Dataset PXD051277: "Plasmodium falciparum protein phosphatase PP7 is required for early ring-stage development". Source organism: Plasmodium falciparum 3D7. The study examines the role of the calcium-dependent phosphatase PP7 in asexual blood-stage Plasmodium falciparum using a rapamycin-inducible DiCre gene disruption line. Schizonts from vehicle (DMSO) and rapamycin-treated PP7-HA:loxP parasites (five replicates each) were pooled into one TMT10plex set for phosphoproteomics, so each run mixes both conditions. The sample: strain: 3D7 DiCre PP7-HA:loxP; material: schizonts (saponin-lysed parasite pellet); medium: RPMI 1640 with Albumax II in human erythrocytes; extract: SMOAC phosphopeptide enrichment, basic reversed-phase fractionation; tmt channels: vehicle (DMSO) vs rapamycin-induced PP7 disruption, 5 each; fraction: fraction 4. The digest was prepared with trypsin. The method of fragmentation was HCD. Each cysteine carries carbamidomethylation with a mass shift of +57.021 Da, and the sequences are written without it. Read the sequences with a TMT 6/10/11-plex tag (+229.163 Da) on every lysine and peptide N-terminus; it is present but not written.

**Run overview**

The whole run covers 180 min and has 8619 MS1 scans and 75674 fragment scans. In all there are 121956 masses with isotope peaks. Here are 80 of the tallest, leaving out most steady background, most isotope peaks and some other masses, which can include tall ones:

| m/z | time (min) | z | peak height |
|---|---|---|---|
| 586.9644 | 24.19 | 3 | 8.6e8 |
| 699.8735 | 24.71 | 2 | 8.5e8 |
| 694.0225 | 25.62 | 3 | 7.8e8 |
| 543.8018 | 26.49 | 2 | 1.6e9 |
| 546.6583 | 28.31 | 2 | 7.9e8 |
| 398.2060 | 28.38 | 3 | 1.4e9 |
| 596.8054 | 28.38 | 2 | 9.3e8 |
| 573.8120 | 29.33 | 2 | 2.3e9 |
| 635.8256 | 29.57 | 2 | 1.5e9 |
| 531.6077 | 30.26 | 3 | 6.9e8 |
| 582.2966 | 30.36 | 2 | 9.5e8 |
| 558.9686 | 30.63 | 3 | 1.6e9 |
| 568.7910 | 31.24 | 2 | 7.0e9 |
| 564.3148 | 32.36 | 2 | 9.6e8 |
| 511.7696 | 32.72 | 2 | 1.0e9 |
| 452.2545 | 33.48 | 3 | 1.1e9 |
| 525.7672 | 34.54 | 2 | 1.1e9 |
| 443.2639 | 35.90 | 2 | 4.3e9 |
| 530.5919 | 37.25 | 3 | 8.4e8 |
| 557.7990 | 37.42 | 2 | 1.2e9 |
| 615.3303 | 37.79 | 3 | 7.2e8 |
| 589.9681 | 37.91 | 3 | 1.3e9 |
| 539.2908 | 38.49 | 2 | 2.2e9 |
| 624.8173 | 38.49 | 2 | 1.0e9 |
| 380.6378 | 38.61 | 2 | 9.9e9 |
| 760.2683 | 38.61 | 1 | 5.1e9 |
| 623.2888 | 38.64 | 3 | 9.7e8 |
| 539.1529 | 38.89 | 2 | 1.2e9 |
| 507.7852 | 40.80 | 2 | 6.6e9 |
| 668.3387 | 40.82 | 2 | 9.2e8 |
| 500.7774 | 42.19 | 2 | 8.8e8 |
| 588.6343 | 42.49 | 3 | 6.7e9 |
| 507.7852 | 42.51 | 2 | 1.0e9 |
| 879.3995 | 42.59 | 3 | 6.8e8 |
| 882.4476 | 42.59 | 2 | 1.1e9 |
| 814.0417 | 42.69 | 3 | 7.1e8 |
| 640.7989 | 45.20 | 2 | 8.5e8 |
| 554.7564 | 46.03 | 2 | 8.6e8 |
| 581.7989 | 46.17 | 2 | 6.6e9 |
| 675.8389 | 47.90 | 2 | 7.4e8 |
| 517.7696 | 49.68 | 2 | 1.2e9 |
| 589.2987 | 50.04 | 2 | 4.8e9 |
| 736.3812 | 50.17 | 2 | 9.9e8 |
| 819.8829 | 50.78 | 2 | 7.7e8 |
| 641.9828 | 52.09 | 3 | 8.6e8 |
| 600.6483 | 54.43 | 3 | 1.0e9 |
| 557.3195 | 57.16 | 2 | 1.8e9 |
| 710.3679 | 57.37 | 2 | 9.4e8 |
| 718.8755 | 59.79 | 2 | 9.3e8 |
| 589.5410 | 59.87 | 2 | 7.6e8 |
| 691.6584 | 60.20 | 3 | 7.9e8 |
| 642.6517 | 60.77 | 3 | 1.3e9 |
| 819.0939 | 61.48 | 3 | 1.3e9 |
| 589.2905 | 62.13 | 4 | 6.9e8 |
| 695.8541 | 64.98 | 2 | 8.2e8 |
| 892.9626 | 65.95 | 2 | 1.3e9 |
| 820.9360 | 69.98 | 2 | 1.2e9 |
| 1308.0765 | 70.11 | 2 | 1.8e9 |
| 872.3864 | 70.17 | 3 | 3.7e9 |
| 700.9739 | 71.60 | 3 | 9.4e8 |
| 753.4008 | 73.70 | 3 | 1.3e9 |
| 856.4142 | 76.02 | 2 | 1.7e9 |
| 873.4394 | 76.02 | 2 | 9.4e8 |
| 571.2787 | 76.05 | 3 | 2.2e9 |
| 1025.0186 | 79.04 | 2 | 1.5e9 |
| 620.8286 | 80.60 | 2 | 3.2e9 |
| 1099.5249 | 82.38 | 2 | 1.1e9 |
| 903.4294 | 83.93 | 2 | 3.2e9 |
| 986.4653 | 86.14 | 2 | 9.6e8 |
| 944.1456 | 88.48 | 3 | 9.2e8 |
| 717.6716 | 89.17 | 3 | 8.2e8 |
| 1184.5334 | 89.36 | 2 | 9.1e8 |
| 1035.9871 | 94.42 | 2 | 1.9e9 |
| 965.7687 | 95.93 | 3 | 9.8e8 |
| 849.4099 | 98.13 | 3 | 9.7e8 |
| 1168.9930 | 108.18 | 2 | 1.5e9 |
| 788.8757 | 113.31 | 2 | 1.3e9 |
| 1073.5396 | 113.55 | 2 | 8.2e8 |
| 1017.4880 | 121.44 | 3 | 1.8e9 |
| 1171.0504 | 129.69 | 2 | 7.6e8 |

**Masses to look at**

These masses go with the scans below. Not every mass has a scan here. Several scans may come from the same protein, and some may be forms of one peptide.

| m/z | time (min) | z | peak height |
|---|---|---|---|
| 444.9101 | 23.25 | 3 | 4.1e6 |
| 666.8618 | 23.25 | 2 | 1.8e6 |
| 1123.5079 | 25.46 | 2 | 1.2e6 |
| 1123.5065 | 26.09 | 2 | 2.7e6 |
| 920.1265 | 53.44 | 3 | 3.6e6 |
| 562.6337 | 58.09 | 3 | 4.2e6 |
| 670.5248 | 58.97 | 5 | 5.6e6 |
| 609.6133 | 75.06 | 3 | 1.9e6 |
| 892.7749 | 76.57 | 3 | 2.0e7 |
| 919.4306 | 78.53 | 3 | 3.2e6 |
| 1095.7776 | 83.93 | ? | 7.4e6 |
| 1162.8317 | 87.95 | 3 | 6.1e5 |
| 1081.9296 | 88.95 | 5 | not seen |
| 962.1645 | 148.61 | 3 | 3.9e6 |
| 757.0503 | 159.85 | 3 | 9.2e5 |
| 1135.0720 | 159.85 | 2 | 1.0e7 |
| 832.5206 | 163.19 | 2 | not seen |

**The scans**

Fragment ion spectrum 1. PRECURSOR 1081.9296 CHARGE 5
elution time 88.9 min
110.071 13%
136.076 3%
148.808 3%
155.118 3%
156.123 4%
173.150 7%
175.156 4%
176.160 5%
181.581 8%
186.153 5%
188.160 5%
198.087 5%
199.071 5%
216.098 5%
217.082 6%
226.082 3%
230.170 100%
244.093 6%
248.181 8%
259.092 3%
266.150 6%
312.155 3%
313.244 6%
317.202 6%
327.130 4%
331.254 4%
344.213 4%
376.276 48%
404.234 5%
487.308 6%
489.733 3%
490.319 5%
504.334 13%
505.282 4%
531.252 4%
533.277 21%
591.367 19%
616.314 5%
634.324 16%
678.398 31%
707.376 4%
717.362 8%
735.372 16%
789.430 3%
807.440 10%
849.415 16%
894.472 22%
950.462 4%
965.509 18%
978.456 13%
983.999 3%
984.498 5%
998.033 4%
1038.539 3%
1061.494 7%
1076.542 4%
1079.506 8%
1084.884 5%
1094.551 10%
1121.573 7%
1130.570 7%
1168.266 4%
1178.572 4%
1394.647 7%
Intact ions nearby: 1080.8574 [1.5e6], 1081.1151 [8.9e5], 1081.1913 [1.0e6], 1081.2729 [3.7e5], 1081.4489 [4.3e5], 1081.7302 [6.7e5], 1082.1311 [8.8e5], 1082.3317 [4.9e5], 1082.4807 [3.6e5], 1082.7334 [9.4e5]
Proposed peptide: SSETTNETVTDIEENKNEVKGEEHLQGS(ph)EQSIEASESSQK selected as M+1
Confidence: 40%
Next best: SSETTNETVTDIEENKNEVKGEEHLQGSEQS(ph)IEASESSQK selected as M+1 (prob. 35%); something unlisted (prob. 25%)
Source protein: Surface protein P113 (P113, Q8ILP3), if the peptide is right
Ions assigned for the leading candidate: [(110.071, "immonium H"), (198.087, "TN-H2O internal"), (199.071, "SE-H2O internal"), (216.098, "TN internal"), (217.082, "SE internal"), (226.082, "NE-H2O internal"), (230.170, "whole tag"), (244.093, "NE internal"), (259.092, "EE internal"), (317.202, "b1"), (376.276, "y1"), (404.234, "b2"), (487.308, "y2-NH3"), (504.334, "y2"), (505.282, "a3"), (533.277, "b3"), (591.367, "y3"), (616.314, "b4-H2O"), (634.324, "b4"), (678.398, "y4"), (707.376, "a5"), (717.362, "b5-H2O"), (735.372, "b5"), (789.430, "y5-H2O"), (807.440, "y5"), (849.415, "b6"), (894.472, "y6"), (950.462, "a7"), (965.509, "y7"), (978.456, "b7"), (1061.494, "b8-H2O"), (1076.542, "y8-H2O"), (1079.506, "b8"), (1094.551, "y8"), (1178.572, "b9"), (1394.647, "b11")]

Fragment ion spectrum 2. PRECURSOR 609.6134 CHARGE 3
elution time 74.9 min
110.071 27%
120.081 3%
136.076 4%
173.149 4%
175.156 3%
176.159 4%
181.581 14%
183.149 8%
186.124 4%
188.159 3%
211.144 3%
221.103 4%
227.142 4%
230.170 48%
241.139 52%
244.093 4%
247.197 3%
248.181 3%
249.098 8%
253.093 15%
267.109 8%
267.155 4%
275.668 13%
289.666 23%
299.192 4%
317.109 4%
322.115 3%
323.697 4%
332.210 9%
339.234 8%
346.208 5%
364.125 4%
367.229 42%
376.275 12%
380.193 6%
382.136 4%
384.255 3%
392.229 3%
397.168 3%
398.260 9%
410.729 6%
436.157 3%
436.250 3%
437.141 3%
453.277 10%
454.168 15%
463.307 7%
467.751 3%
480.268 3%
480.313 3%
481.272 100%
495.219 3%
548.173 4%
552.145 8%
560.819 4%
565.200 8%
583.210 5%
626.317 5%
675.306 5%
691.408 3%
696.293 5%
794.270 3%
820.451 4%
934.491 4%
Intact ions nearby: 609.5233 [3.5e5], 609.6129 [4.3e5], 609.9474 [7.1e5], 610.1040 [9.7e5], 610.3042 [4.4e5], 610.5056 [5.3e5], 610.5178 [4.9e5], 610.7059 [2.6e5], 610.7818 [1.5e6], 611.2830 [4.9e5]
Proposed peptide: unassigned

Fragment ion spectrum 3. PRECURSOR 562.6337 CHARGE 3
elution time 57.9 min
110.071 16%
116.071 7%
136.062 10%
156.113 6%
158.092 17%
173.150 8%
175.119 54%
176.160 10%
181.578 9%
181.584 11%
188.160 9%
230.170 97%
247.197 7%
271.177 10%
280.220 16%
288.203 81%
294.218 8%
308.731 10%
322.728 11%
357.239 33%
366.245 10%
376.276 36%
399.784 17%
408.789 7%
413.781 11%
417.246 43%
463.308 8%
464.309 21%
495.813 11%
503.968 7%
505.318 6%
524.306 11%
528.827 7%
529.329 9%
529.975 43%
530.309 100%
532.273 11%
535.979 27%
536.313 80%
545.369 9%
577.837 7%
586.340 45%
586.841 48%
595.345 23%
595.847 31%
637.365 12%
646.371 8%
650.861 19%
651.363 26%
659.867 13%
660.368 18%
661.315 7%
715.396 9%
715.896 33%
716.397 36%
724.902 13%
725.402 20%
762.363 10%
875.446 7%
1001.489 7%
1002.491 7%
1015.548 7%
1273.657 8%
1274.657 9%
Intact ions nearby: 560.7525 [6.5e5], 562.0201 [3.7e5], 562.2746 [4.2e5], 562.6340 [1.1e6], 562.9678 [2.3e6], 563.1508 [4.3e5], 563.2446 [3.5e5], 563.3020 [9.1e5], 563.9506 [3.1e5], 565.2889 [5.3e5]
Proposed peptide: KGS(ph)ITEDELR
Confidence: 99%
Source protein: Surface protein P113 (P113, Q8ILP3)
Ions assigned: [(158.092, "y1-NH3"), (175.119, "y1"), (230.170, "whole tag"), (271.177, "y2-NH3"), (288.203, "y2"), (294.218, "b1++"), (322.728, "b2++"), (357.239, "b3-H3PO4++"), (413.781, "b4-H3PO4++"), (417.246, "y3"), (464.309, "b5-H3PO4++"), (528.827, "b6-H3PO4++"), (529.975, "parent-H3PO4+++"), (532.273, "y4"), (586.340, "b7-H3PO4++"), (586.841, "b7-H3PO4++ 13C"), (650.861, "b8-H3PO4++"), (651.363, "b8-H3PO4++ 13C"), (661.315, "y5"), (762.363, "y6"), (875.446, "y7"), (1001.489, "y9-H3PO4"), (1002.491, "y9-H3PO4 13C")]

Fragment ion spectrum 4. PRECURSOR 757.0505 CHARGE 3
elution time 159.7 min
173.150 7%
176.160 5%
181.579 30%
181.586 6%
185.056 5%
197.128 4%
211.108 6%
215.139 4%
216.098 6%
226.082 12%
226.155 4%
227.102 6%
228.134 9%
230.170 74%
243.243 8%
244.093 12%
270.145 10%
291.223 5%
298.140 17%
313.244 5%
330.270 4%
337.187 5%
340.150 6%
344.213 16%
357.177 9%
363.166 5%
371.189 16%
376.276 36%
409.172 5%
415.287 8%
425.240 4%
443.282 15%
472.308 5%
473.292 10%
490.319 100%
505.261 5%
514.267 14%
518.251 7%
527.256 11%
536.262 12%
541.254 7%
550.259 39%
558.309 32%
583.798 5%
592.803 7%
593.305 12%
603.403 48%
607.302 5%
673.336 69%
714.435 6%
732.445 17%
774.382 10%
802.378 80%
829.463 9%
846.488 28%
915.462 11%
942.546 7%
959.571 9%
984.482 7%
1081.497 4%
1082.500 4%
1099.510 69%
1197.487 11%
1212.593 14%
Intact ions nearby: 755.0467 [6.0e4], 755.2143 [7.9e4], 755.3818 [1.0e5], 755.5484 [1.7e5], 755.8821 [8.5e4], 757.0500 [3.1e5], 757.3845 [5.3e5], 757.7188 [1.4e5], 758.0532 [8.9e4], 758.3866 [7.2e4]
Proposed peptide: NVDDEIS(ph)DILNEINK
Confidence: 99%
Source protein: Transcription factor 25, putative (PF3D7_0506800, Q8I434)
Ions assigned: [(216.098, "NE-CO internal"), (226.082, "NE-H2O internal"), (228.134, "LN internal"), (230.170, "whole tag"), (244.093, "NE internal"), (344.213, "b1"), (357.177, "LNE internal"), (376.276, "y1"), (415.287, "a2"), (443.282, "b2"), (472.308, "y2-H2O"), (473.292, "y2-NH3"), (490.319, "y2"), (558.309, "b3"), (603.403, "y3"), (673.336, "b4"), (714.435, "y4-H2O"), (732.445, "y4"), (774.382, "a5"), (802.378, "b5"), (829.463, "y5-NH3"), (846.488, "y5"), (915.462, "b6"), (942.546, "y6-NH3"), (959.571, "y6"), (984.482, "b7-H3PO4"), (1099.510, "b8-H3PO4"), (1197.487, "b8"), (1212.593, "b9-H3PO4")]

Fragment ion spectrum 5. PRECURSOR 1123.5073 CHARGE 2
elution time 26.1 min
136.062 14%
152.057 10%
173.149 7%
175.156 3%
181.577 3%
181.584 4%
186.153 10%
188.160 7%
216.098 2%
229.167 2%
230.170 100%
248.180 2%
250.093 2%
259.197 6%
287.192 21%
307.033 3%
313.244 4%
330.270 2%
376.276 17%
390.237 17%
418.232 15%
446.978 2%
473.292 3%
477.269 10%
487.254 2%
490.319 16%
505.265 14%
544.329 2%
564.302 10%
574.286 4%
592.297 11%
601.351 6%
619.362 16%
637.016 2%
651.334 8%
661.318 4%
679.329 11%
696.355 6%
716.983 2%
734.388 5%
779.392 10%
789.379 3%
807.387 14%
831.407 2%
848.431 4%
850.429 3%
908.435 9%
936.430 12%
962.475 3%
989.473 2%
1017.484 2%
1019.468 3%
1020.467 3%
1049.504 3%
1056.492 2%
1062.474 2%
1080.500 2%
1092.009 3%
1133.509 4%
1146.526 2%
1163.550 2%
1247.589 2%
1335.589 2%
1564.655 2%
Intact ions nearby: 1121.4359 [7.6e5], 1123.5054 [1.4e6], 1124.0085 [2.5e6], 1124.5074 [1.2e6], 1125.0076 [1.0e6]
Proposed peptide: GMSSSQEM(ox)NSNNDENK
Confidence: 99%
Source protein: Surface protein P113 (P113, Q8ILP3)
Ions assigned: [(216.098, "SQ internal"), (230.170, "whole tag"), (259.197, "a1"), (287.192, "b1"), (376.276, "y1"), (390.237, "a2"), (418.232, "b2"), (473.292, "y2-NH3"), (477.269, "a3"), (487.254, "b3-H2O"), (490.319, "y2"), (505.265, "b3"), (564.302, "a4"), (574.286, "b4-H2O"), (592.297, "b4"), (601.351, "y3-H2O"), (619.362, "y3"), (651.334, "a5"), (661.318, "b5-H2O"), (679.329, "b5"), (734.388, "y4"), (779.392, "a6"), (789.379, "b6-H2O"), (807.387, "b6"), (831.407, "y5-NH3"), (848.431, "y5"), (908.435, "a7"), (936.430, "b7"), (962.475, "y6"), (1019.468, "b8-CH4SO"), (1020.467, "b8-CH4SO 13C"), (1049.504, "y7"), (1133.509, "b9-CH4SO"), (1146.526, "y8-NH3"), (1163.550, "y8")]

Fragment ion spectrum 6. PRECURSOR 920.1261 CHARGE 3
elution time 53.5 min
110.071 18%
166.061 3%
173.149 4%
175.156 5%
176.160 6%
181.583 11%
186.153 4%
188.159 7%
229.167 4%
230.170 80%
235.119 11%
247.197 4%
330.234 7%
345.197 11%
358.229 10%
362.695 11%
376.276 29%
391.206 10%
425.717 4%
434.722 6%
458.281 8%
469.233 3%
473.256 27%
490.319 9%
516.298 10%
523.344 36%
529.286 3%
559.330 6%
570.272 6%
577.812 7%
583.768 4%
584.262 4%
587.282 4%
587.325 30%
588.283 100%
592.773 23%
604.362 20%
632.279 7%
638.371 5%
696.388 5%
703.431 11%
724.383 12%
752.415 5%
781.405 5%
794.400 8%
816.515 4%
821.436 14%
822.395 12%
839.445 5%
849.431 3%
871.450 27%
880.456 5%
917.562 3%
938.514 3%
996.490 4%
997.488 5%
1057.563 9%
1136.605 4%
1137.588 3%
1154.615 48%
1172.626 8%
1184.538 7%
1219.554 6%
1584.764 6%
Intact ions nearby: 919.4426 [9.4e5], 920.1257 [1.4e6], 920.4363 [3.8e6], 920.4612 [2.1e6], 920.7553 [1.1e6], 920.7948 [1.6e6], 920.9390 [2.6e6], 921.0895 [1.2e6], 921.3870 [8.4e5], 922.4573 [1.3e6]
Proposed peptide: DLEHGSSNDVNNNTDTLVNNK
Confidence: 99%
Source protein: Surface protein P113 (P113, Q8ILP3)
Ions assigned: [(110.071, "immonium H"), (230.170, "whole tag"), (345.197, "b1"), (362.695, "b4++"), (376.276, "y1"), (391.206, "b5++"), (425.717, "b6-H2O++"), (434.722, "b6++"), (458.281, "b2"), (469.233, "b7-H2O++"), (490.319, "y2"), (559.330, "a3"), (583.768, "b9-H2O++"), (584.262, "b9-NH3++"), (587.325, "b3"), (592.773, "b9++"), (604.362, "y3"), (696.388, "a4"), (703.431, "y4"), (724.383, "b4"), (781.405, "b5"), (816.515, "y5"), (917.562, "y6"), (1184.538, "b9")]

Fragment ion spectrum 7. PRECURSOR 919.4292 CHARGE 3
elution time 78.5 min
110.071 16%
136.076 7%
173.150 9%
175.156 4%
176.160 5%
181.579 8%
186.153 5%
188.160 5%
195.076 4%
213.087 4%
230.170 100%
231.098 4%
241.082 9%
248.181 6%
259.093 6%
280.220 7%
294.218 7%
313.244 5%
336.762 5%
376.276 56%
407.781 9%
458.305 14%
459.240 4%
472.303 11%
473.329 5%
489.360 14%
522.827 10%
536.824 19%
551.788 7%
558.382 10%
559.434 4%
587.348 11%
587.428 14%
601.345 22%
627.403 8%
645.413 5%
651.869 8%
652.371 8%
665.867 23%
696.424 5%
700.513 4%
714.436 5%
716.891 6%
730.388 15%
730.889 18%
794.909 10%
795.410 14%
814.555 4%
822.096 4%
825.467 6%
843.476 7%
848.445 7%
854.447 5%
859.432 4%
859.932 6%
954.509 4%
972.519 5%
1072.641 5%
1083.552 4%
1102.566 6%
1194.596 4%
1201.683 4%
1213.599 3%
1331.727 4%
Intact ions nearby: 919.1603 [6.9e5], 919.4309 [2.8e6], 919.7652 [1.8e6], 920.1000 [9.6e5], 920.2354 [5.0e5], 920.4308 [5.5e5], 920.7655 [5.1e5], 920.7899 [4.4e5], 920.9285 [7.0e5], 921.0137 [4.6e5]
Proposed peptide: KINEEEEEEEES(ph)SS(ph)LK
Confidence: 80%
Next best: KINEEEEEEEES(ph)S(ph)SLK (prob. 15%)
Source protein: Transcription factor 25, putative (PF3D7_0506800, Q8I434)
Ions assigned for the leading candidate: [(230.170, "whole tag"), (294.218, "b1++"), (376.276, "y1"), (407.781, "b3++"), (472.303, "b4++"), (489.360, "y2"), (536.824, "b5++"), (558.382, "y3-H3PO4"), (559.434, "a1"), (587.428, "b1"), (601.345, "b6++"), (645.413, "y4-H3PO4"), (665.867, "b7++"), (700.513, "b2"), (730.388, "b8++"), (730.889, "b8++ 13C"), (794.909, "b9++"), (795.410, "b9++ 13C"), (814.555, "b3"), (859.432, "b10++"), (859.932, "b10++ 13C"), (1072.641, "b5"), (1201.683, "b6")]

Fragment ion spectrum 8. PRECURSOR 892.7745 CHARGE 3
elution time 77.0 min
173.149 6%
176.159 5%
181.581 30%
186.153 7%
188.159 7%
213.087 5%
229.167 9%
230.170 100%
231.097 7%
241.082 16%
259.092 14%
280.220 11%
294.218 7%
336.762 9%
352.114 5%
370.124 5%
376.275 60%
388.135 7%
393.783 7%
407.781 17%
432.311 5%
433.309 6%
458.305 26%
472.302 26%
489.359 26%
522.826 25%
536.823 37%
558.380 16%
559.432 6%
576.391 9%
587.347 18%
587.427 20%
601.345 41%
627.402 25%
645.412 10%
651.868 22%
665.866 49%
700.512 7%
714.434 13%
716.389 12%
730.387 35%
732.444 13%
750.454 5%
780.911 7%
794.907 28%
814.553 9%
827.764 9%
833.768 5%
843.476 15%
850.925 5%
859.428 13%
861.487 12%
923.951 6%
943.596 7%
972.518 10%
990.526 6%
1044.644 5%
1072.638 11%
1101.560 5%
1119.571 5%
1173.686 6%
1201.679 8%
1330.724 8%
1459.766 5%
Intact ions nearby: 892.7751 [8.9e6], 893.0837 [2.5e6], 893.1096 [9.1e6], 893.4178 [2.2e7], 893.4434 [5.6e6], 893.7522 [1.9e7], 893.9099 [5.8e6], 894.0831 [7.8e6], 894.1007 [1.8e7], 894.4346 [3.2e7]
Proposed peptide: KINEEEEEEEESS(ph)SLK
Confidence: 60%
Next best: KINEEEEEEEESSS(ph)LK (prob. 25%); KINEEEEEEEES(ph)SSLK (prob. 10%)
Source protein: Transcription factor 25, putative (PF3D7_0506800, Q8I434)
Ions assigned for the leading candidate: [(230.170, "whole tag"), (231.097, "EE-CO internal"), (241.082, "EE-H2O internal"), (259.092, "EE internal"), (294.218, "b1++"), (370.124, "EEE-H2O internal"), (376.275, "y1"), (388.135, "EEE internal"), (407.781, "b3++"), (472.302, "b4++"), (489.359, "y2"), (536.823, "b5++"), (558.380, "y3-H2O"), (559.432, "a1"), (576.391, "y3"), (587.427, "b1"), (601.345, "b6++"), (645.412, "y4-H3PO4"), (665.866, "b7++"), (700.512, "b2"), (730.387, "b8++"), (732.444, "y5-H3PO4"), (794.907, "b9++"), (814.553, "b3"), (859.428, "b10++"), (861.487, "y6-H3PO4"), (923.951, "b11++"), (943.596, "b4"), (990.526, "y7-H3PO4"), (1044.644, "a5"), (1072.638, "b5"), (1119.571, "y8-H3PO4"), (1173.686, "a6"), (1201.679, "b6"), (1330.724, "b7"), (1459.766, "b8")]

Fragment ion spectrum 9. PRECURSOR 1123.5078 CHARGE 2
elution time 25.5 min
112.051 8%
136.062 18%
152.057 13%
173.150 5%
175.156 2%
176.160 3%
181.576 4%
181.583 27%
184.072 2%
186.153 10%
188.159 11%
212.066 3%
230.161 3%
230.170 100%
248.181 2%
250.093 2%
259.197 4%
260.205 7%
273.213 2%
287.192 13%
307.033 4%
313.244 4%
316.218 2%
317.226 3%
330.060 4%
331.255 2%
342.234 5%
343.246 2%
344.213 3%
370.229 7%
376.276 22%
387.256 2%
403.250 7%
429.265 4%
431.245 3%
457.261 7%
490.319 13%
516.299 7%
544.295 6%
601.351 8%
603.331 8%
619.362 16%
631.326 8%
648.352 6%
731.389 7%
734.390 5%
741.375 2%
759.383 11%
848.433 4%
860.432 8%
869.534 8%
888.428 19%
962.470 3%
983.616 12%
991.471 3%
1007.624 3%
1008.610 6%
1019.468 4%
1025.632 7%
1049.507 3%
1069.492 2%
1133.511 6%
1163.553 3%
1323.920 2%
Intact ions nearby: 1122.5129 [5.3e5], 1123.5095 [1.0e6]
The same precursor as scan 5. Recurring here: that scan's y1, y2, y3, y4, y5, y6, y7 and y8.
Proposed peptide: GMSSSQEM(ox)NSNNDENK
Confidence: 65%
Next best: GM(ox)SSSQEMNSNNDENK (prob. 30%)
Source protein: Surface protein P113 (P113, Q8ILP3)
Ions assigned for the leading candidate: [(230.170, "whole tag"), (259.197, "a1"), (287.192, "b1"), (376.276, "y1"), (490.319, "y2"), (601.351, "y3-H2O"), (619.362, "y3"), (734.390, "y4"), (848.433, "y5"), (962.470, "y6"), (1019.468, "b8-CH4SO"), (1049.507, "y7"), (1133.511, "b9-CH4SO"), (1163.553, "y8")]

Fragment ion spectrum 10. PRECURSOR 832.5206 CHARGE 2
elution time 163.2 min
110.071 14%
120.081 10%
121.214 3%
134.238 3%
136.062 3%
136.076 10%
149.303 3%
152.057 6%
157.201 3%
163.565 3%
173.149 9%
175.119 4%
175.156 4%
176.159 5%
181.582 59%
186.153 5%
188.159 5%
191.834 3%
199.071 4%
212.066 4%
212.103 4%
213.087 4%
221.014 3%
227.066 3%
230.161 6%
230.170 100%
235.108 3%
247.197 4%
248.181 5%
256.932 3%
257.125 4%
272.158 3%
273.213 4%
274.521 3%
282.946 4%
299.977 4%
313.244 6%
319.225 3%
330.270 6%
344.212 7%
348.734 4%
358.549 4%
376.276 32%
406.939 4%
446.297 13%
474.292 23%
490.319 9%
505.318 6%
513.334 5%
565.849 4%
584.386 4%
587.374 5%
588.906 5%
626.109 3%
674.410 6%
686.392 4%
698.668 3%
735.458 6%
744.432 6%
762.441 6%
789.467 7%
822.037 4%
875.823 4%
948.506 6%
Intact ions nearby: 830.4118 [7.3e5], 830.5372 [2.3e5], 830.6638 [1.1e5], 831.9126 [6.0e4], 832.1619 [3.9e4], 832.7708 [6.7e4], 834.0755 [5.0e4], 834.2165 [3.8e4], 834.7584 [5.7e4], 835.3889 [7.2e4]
Proposed peptide: FPLSQKEK
Confidence: 60%
Next best: something unlisted (prob. 40%)
Source protein: U3 small nucleolar RNA-associated protein 20 domain-containing protein (PF3D7_1208100, Q8I5W6), if the peptide is right
Ions assigned: [(120.081, "immonium F"), (230.170, "whole tag"), (376.276, "y1"), (446.297, "a2"), (474.292, "b2"), (505.318, "y2"), (587.374, "b3"), (674.410, "b4")]

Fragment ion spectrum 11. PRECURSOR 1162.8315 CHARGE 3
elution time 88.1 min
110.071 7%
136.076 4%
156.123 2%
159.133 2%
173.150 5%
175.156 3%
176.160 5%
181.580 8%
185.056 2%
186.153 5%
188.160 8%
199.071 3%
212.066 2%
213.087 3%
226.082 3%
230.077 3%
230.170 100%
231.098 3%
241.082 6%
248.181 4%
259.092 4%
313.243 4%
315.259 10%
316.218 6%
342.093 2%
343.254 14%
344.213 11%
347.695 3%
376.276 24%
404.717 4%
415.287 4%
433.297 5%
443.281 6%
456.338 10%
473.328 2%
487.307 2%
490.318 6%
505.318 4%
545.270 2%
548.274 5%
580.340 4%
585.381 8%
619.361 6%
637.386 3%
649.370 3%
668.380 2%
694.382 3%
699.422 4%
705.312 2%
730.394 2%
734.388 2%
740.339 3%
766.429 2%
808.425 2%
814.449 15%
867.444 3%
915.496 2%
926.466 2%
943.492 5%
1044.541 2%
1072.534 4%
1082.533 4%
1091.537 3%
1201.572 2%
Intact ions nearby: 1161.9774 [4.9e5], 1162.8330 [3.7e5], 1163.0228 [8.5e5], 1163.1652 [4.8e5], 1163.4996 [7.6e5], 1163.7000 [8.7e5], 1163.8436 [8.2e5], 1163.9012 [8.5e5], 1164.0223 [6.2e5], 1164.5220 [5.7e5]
Proposed peptide: NVHNNISDEEDIYNNS(ph)S(ph)EEQEFNK
Confidence: 20%
Next best: NVHNNISDEEDIY(ph)NNSS(ph)EEQEFNK (prob. 15%); NVHNNISDEEDIY(ph)NNS(ph)SEEQEFNK (prob. 15%); NVHNNIS(ph)DEEDIYNNS(ph)SEEQEFNK (prob. 15%); something unlisted (prob. 35%)
Source protein: U3 small nucleolar RNA-associated protein 20 domain-containing protein (PF3D7_1208100, Q8I5W6), if the peptide is right
Ions assigned for the leading candidate: [(110.071, "immonium H"), (136.076, "immonium Y"), (230.170, "whole tag"), (316.218, "a1"), (344.213, "b1"), (347.695, "b4++"), (376.276, "y1"), (404.717, "b5++"), (415.287, "a2"), (443.281, "b2"), (490.318, "y2"), (580.340, "b3"), (637.386, "y3"), (694.382, "b4"), (766.429, "y4"), (808.425, "b5")]

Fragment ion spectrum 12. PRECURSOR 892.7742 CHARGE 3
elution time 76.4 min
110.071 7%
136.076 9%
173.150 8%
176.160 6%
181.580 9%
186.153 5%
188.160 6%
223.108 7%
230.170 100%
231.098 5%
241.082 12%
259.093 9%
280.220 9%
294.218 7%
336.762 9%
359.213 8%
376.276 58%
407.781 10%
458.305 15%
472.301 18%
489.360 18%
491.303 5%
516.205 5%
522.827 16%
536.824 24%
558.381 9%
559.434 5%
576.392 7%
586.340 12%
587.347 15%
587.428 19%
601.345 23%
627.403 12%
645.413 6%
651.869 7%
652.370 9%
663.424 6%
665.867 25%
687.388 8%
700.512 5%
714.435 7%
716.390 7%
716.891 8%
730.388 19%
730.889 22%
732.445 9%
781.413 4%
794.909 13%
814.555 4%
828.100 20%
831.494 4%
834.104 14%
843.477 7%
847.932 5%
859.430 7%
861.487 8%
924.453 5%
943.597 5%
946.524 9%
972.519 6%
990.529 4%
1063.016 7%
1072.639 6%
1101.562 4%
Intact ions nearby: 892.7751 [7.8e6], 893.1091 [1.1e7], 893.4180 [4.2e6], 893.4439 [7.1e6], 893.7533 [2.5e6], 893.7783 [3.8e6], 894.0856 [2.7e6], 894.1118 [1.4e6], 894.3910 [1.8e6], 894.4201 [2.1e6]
Proposed peptide: KINEEEEEEEES(ph)SSLK
Confidence: 75%
Next best: KINEEEEEEEESS(ph)SLK (prob. 20%)
Source protein: Transcription factor 25, putative (PF3D7_0506800, Q8I434)
Ions assigned for the leading candidate: [(230.170, "whole tag"), (231.098, "EE-CO internal"), (241.082, "EE-H2O internal"), (259.093, "EE internal"), (294.218, "b1++"), (376.276, "y1"), (407.781, "b3++"), (472.301, "b4++"), (489.360, "y2"), (536.824, "b5++"), (558.381, "y3-H2O"), (559.434, "a1"), (576.392, "y3"), (587.428, "b1"), (601.345, "b6++"), (645.413, "y4-H2O"), (663.424, "y4"), (665.867, "b7++"), (700.512, "b2"), (730.388, "b8++"), (730.889, "b8++ 13C"), (732.445, "y5-H3PO4"), (794.909, "b9++"), (814.555, "b3"), (859.430, "b10++"), (861.487, "y6-H3PO4"), (943.597, "b4"), (990.529, "y7-H3PO4"), (1072.639, "b5")]

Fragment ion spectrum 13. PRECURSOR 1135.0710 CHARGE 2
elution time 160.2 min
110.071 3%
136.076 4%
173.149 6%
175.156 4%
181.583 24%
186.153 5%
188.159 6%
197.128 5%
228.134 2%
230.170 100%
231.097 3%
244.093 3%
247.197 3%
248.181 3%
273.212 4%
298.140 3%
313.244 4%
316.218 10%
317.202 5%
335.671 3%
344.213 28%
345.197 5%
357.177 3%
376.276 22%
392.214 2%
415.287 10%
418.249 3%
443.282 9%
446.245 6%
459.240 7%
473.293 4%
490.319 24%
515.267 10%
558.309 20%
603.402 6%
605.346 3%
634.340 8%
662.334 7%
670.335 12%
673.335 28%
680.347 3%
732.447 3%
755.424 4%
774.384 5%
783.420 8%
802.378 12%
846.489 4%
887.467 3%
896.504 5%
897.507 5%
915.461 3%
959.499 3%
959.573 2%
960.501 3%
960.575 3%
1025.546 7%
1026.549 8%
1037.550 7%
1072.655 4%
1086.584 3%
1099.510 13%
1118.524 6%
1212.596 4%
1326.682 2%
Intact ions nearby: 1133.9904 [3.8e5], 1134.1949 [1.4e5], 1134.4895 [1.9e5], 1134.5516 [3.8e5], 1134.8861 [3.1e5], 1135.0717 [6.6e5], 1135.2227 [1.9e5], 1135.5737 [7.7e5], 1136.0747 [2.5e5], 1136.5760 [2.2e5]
The same neutral mass as scan 4, at another charge. Shared peaks include that scan's b5, b6, y1, y2, y3, y4, y5 and y6.
Proposed peptide: NVDDEIS(ph)DILNEINK
Confidence: 99%
Source protein: Transcription factor 25, putative (PF3D7_0506800, Q8I434)
Ions assigned: [(230.170, "whole tag"), (316.218, "a1"), (344.213, "b1"), (357.177, "LNE internal"), (376.276, "y1"), (415.287, "a2"), (443.282, "b2"), (473.293, "y2-NH3"), (490.319, "y2"), (558.309, "b3"), (603.402, "y3"), (673.335, "b4"), (732.447, "y4"), (774.384, "a5"), (802.378, "b5"), (846.489, "y5"), (887.467, "a6"), (915.461, "b6"), (959.573, "y6"), (1072.655, "y7"), (1099.510, "b8-H3PO4"), (1212.596, "b9-H3PO4")]

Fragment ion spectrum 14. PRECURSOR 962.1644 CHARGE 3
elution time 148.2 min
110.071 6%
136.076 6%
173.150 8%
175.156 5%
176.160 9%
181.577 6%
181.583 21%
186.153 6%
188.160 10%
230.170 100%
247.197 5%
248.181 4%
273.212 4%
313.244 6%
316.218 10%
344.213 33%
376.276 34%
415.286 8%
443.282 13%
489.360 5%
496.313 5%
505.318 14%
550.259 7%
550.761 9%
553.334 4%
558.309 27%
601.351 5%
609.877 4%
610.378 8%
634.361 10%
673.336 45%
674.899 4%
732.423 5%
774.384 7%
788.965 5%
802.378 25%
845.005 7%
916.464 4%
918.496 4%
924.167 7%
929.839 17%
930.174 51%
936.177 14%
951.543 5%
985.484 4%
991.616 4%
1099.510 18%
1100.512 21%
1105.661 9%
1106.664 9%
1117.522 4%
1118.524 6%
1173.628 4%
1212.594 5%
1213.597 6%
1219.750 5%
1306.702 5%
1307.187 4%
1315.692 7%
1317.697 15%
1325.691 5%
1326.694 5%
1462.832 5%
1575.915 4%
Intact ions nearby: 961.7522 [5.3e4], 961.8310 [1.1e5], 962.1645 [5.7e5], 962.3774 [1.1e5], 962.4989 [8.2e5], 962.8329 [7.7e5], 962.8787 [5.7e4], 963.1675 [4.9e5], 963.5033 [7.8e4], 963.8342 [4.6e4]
Against scan 4, this peptide measures about 615.34 Da heavier. Recurring here: scan 4's b1, b2, b3, b4, b5 and y1. Shifted by that mass: scan 4's y2 to 1105.661 (y5 here).
Proposed peptide: NVDDEIS(ph)DILNEINKEEK
Confidence: 99%
Source protein: Transcription factor 25, putative (PF3D7_0506800, Q8I434)
Ions assigned: [(230.170, "whole tag"), (316.218, "a1"), (344.213, "b1"), (376.276, "y1"), (415.286, "a2"), (443.282, "b2"), (496.313, "y4++"), (505.318, "y2"), (553.334, "y5++"), (558.309, "b3"), (601.351, "NKE internal"), (609.877, "y6++"), (634.361, "y3"), (673.336, "b4"), (774.384, "a5"), (802.378, "b5"), (991.616, "y4"), (1099.510, "b8-H3PO4"), (1100.512, "b8-H3PO4 13C"), (1105.661, "y5"), (1106.664, "y5 13C"), (1212.594, "b9-H3PO4"), (1213.597, "b9-H3PO4 13C"), (1325.691, "b10-H3PO4"), (1326.694, "b10-H3PO4 13C")]

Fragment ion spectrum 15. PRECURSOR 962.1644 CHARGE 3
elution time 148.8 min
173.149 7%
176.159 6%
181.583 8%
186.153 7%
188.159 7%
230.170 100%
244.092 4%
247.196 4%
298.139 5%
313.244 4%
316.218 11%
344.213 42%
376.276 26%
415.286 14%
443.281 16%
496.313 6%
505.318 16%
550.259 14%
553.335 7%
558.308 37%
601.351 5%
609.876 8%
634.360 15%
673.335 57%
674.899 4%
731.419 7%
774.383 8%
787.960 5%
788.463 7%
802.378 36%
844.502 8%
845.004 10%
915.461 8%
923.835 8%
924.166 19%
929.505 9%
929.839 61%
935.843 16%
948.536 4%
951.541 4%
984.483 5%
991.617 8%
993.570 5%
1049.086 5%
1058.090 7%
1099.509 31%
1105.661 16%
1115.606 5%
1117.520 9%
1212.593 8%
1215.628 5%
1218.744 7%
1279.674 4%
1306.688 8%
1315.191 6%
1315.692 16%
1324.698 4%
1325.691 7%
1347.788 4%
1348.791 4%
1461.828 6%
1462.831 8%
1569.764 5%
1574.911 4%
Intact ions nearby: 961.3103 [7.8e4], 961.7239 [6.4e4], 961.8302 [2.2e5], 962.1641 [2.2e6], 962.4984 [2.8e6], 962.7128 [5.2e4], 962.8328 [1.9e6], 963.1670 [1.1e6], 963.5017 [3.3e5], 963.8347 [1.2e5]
Same precursor as scan 14. Shared peaks include that scan's y1, y2, y3, y4, y4++, y5, y5++ and y6++.
Proposed peptide: NVDDEIS(ph)DILNEINKEEK
Confidence: 99%
Source protein: Transcription factor 25, putative (PF3D7_0506800, Q8I434)
Ions assigned: [(230.170, "whole tag"), (244.092, "NE internal"), (316.218, "a1"), (344.213, "b1"), (376.276, "y1"), (415.286, "a2"), (443.281, "b2"), (496.313, "y4++"), (505.318, "y2"), (553.335, "y5++"), (558.308, "b3"), (601.351, "NKE internal"), (609.876, "y6++"), (634.360, "y3"), (673.335, "b4"), (731.419, "y8++"), (774.383, "a5"), (787.960, "y9++"), (788.463, "y9++ 13C"), (802.378, "b5"), (844.502, "y10++"), (845.004, "y10++ 13C"), (915.461, "b6"), (929.505, "parent-H3PO4+++"), (984.483, "b7-H3PO4"), (991.617, "y4"), (1099.509, "b8-H3PO4"), (1105.661, "y5"), (1212.593, "b9-H3PO4"), (1218.744, "y6"), (1347.788, "y7"), (1348.791, "y7 13C"), (1461.828, "y8"), (1462.831, "y8 13C"), (1574.911, "y9")]

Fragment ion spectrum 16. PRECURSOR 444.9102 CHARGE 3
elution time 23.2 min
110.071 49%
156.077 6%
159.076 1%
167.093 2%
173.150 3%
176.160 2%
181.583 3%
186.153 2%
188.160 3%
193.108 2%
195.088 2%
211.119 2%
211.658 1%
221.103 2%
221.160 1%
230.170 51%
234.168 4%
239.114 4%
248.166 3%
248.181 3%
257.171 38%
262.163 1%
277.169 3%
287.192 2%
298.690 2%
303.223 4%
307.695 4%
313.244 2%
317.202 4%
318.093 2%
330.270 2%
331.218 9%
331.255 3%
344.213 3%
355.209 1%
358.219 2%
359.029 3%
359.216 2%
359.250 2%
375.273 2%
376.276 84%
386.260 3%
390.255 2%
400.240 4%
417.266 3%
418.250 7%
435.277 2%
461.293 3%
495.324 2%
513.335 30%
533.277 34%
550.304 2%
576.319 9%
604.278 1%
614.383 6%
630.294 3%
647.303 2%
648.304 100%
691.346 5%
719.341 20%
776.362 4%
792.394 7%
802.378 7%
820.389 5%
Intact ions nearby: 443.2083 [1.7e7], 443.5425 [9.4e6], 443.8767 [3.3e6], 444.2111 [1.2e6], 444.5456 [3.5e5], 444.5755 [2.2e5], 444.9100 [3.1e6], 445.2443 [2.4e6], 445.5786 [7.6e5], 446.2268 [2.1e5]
Proposed peptide: TSDDATHK
Confidence: 99%
Source protein: Surface protein P113 (P113, Q8ILP3)
Ions assigned: [(110.071, "immonium H"), (211.119, "TH-CO internal"), (221.103, "TH-H2O internal"), (230.170, "whole tag"), (239.114, "TH internal"), (257.171, "y2++"), (298.690, "y3-H2O++"), (303.223, "a1"), (307.695, "y3++"), (318.093, "SDD internal"), (331.218, "b1"), (359.250, "y1-NH3"), (376.276, "y1"), (390.255, "a2"), (400.240, "b2-H2O"), (418.250, "b2"), (495.324, "y2-H2O"), (513.335, "y2"), (533.277, "b3"), (614.383, "y3"), (630.294, "b4-H2O"), (648.304, "b4"), (691.346, "a5"), (719.341, "b5"), (792.394, "a6"), (802.378, "b6-H2O"), (820.389, "b6")]

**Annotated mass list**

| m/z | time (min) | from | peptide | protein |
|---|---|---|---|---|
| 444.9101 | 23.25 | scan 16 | TSDDATHK | P113 |
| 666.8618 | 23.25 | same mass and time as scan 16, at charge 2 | TSDDATHK | P113 |
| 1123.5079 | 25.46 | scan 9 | GMSSSQEM(ox)NSNNDENK (site uncertain) | P113 |
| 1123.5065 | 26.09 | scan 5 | GMSSSQEM(ox)NSNNDENK | P113 |
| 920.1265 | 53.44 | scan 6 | DLEHGSSNDVNNNTDTLVNNK | P113 |
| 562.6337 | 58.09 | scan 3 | KGS(ph)ITEDELR | P113 |
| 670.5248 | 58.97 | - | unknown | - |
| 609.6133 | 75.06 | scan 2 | unknown | - |
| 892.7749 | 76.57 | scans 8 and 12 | KINEEEEEEEES(ph)SSLK (site uncertain) | Transcription factor 25, putative (Q8I434) |
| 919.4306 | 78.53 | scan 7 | KINEEEEEEEES(ph)SS(ph)LK (site uncertain) | Transcription factor 25, putative (Q8I434) |
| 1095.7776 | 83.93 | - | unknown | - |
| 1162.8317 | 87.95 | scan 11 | NVHNNISDEEDIYNNS(ph)S(ph)EEQEFNK (only a guess) | U3 small nucleolar RNA-associated protein 20 domain-containing protein (Q8I5W6), if the peptide is right |
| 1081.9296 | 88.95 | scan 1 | SSETTNETVTDIEENKNEVKGEEHLQGS(ph)EQSIEASESSQK selected as M+1 (only a guess) | P113, if the peptide is right |
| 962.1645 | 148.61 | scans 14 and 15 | NVDDEIS(ph)DILNEINKEEK | Transcription factor 25, putative (Q8I434) |
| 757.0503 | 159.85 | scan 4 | NVDDEIS(ph)DILNEINK | Transcription factor 25, putative (Q8I434) |
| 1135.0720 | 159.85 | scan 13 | NVDDEIS(ph)DILNEINK | Transcription factor 25, putative (Q8I434) |
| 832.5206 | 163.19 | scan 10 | FPLSQKEK (uncertain) | U3 small nucleolar RNA-associated protein 20 domain-containing protein (Q8I5W6), if the peptide is right |

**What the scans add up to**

- Scans 3, 5, 6, 9 and 16: 4 peptides of Surface protein P113 (P113, Q8ILP3). These scans cover residues 249-264, 306-326, 502-511 and 734-741 of its 969 residues. Scan 1 may belong here too.
- Scans 4, 7, 8, 12, 13, 14 and 15: 3 peptides of Transcription factor 25, putative (PF3D7_0506800, Q8I434). These scans cover residues 20-35 and 127-144 of its 929 residues.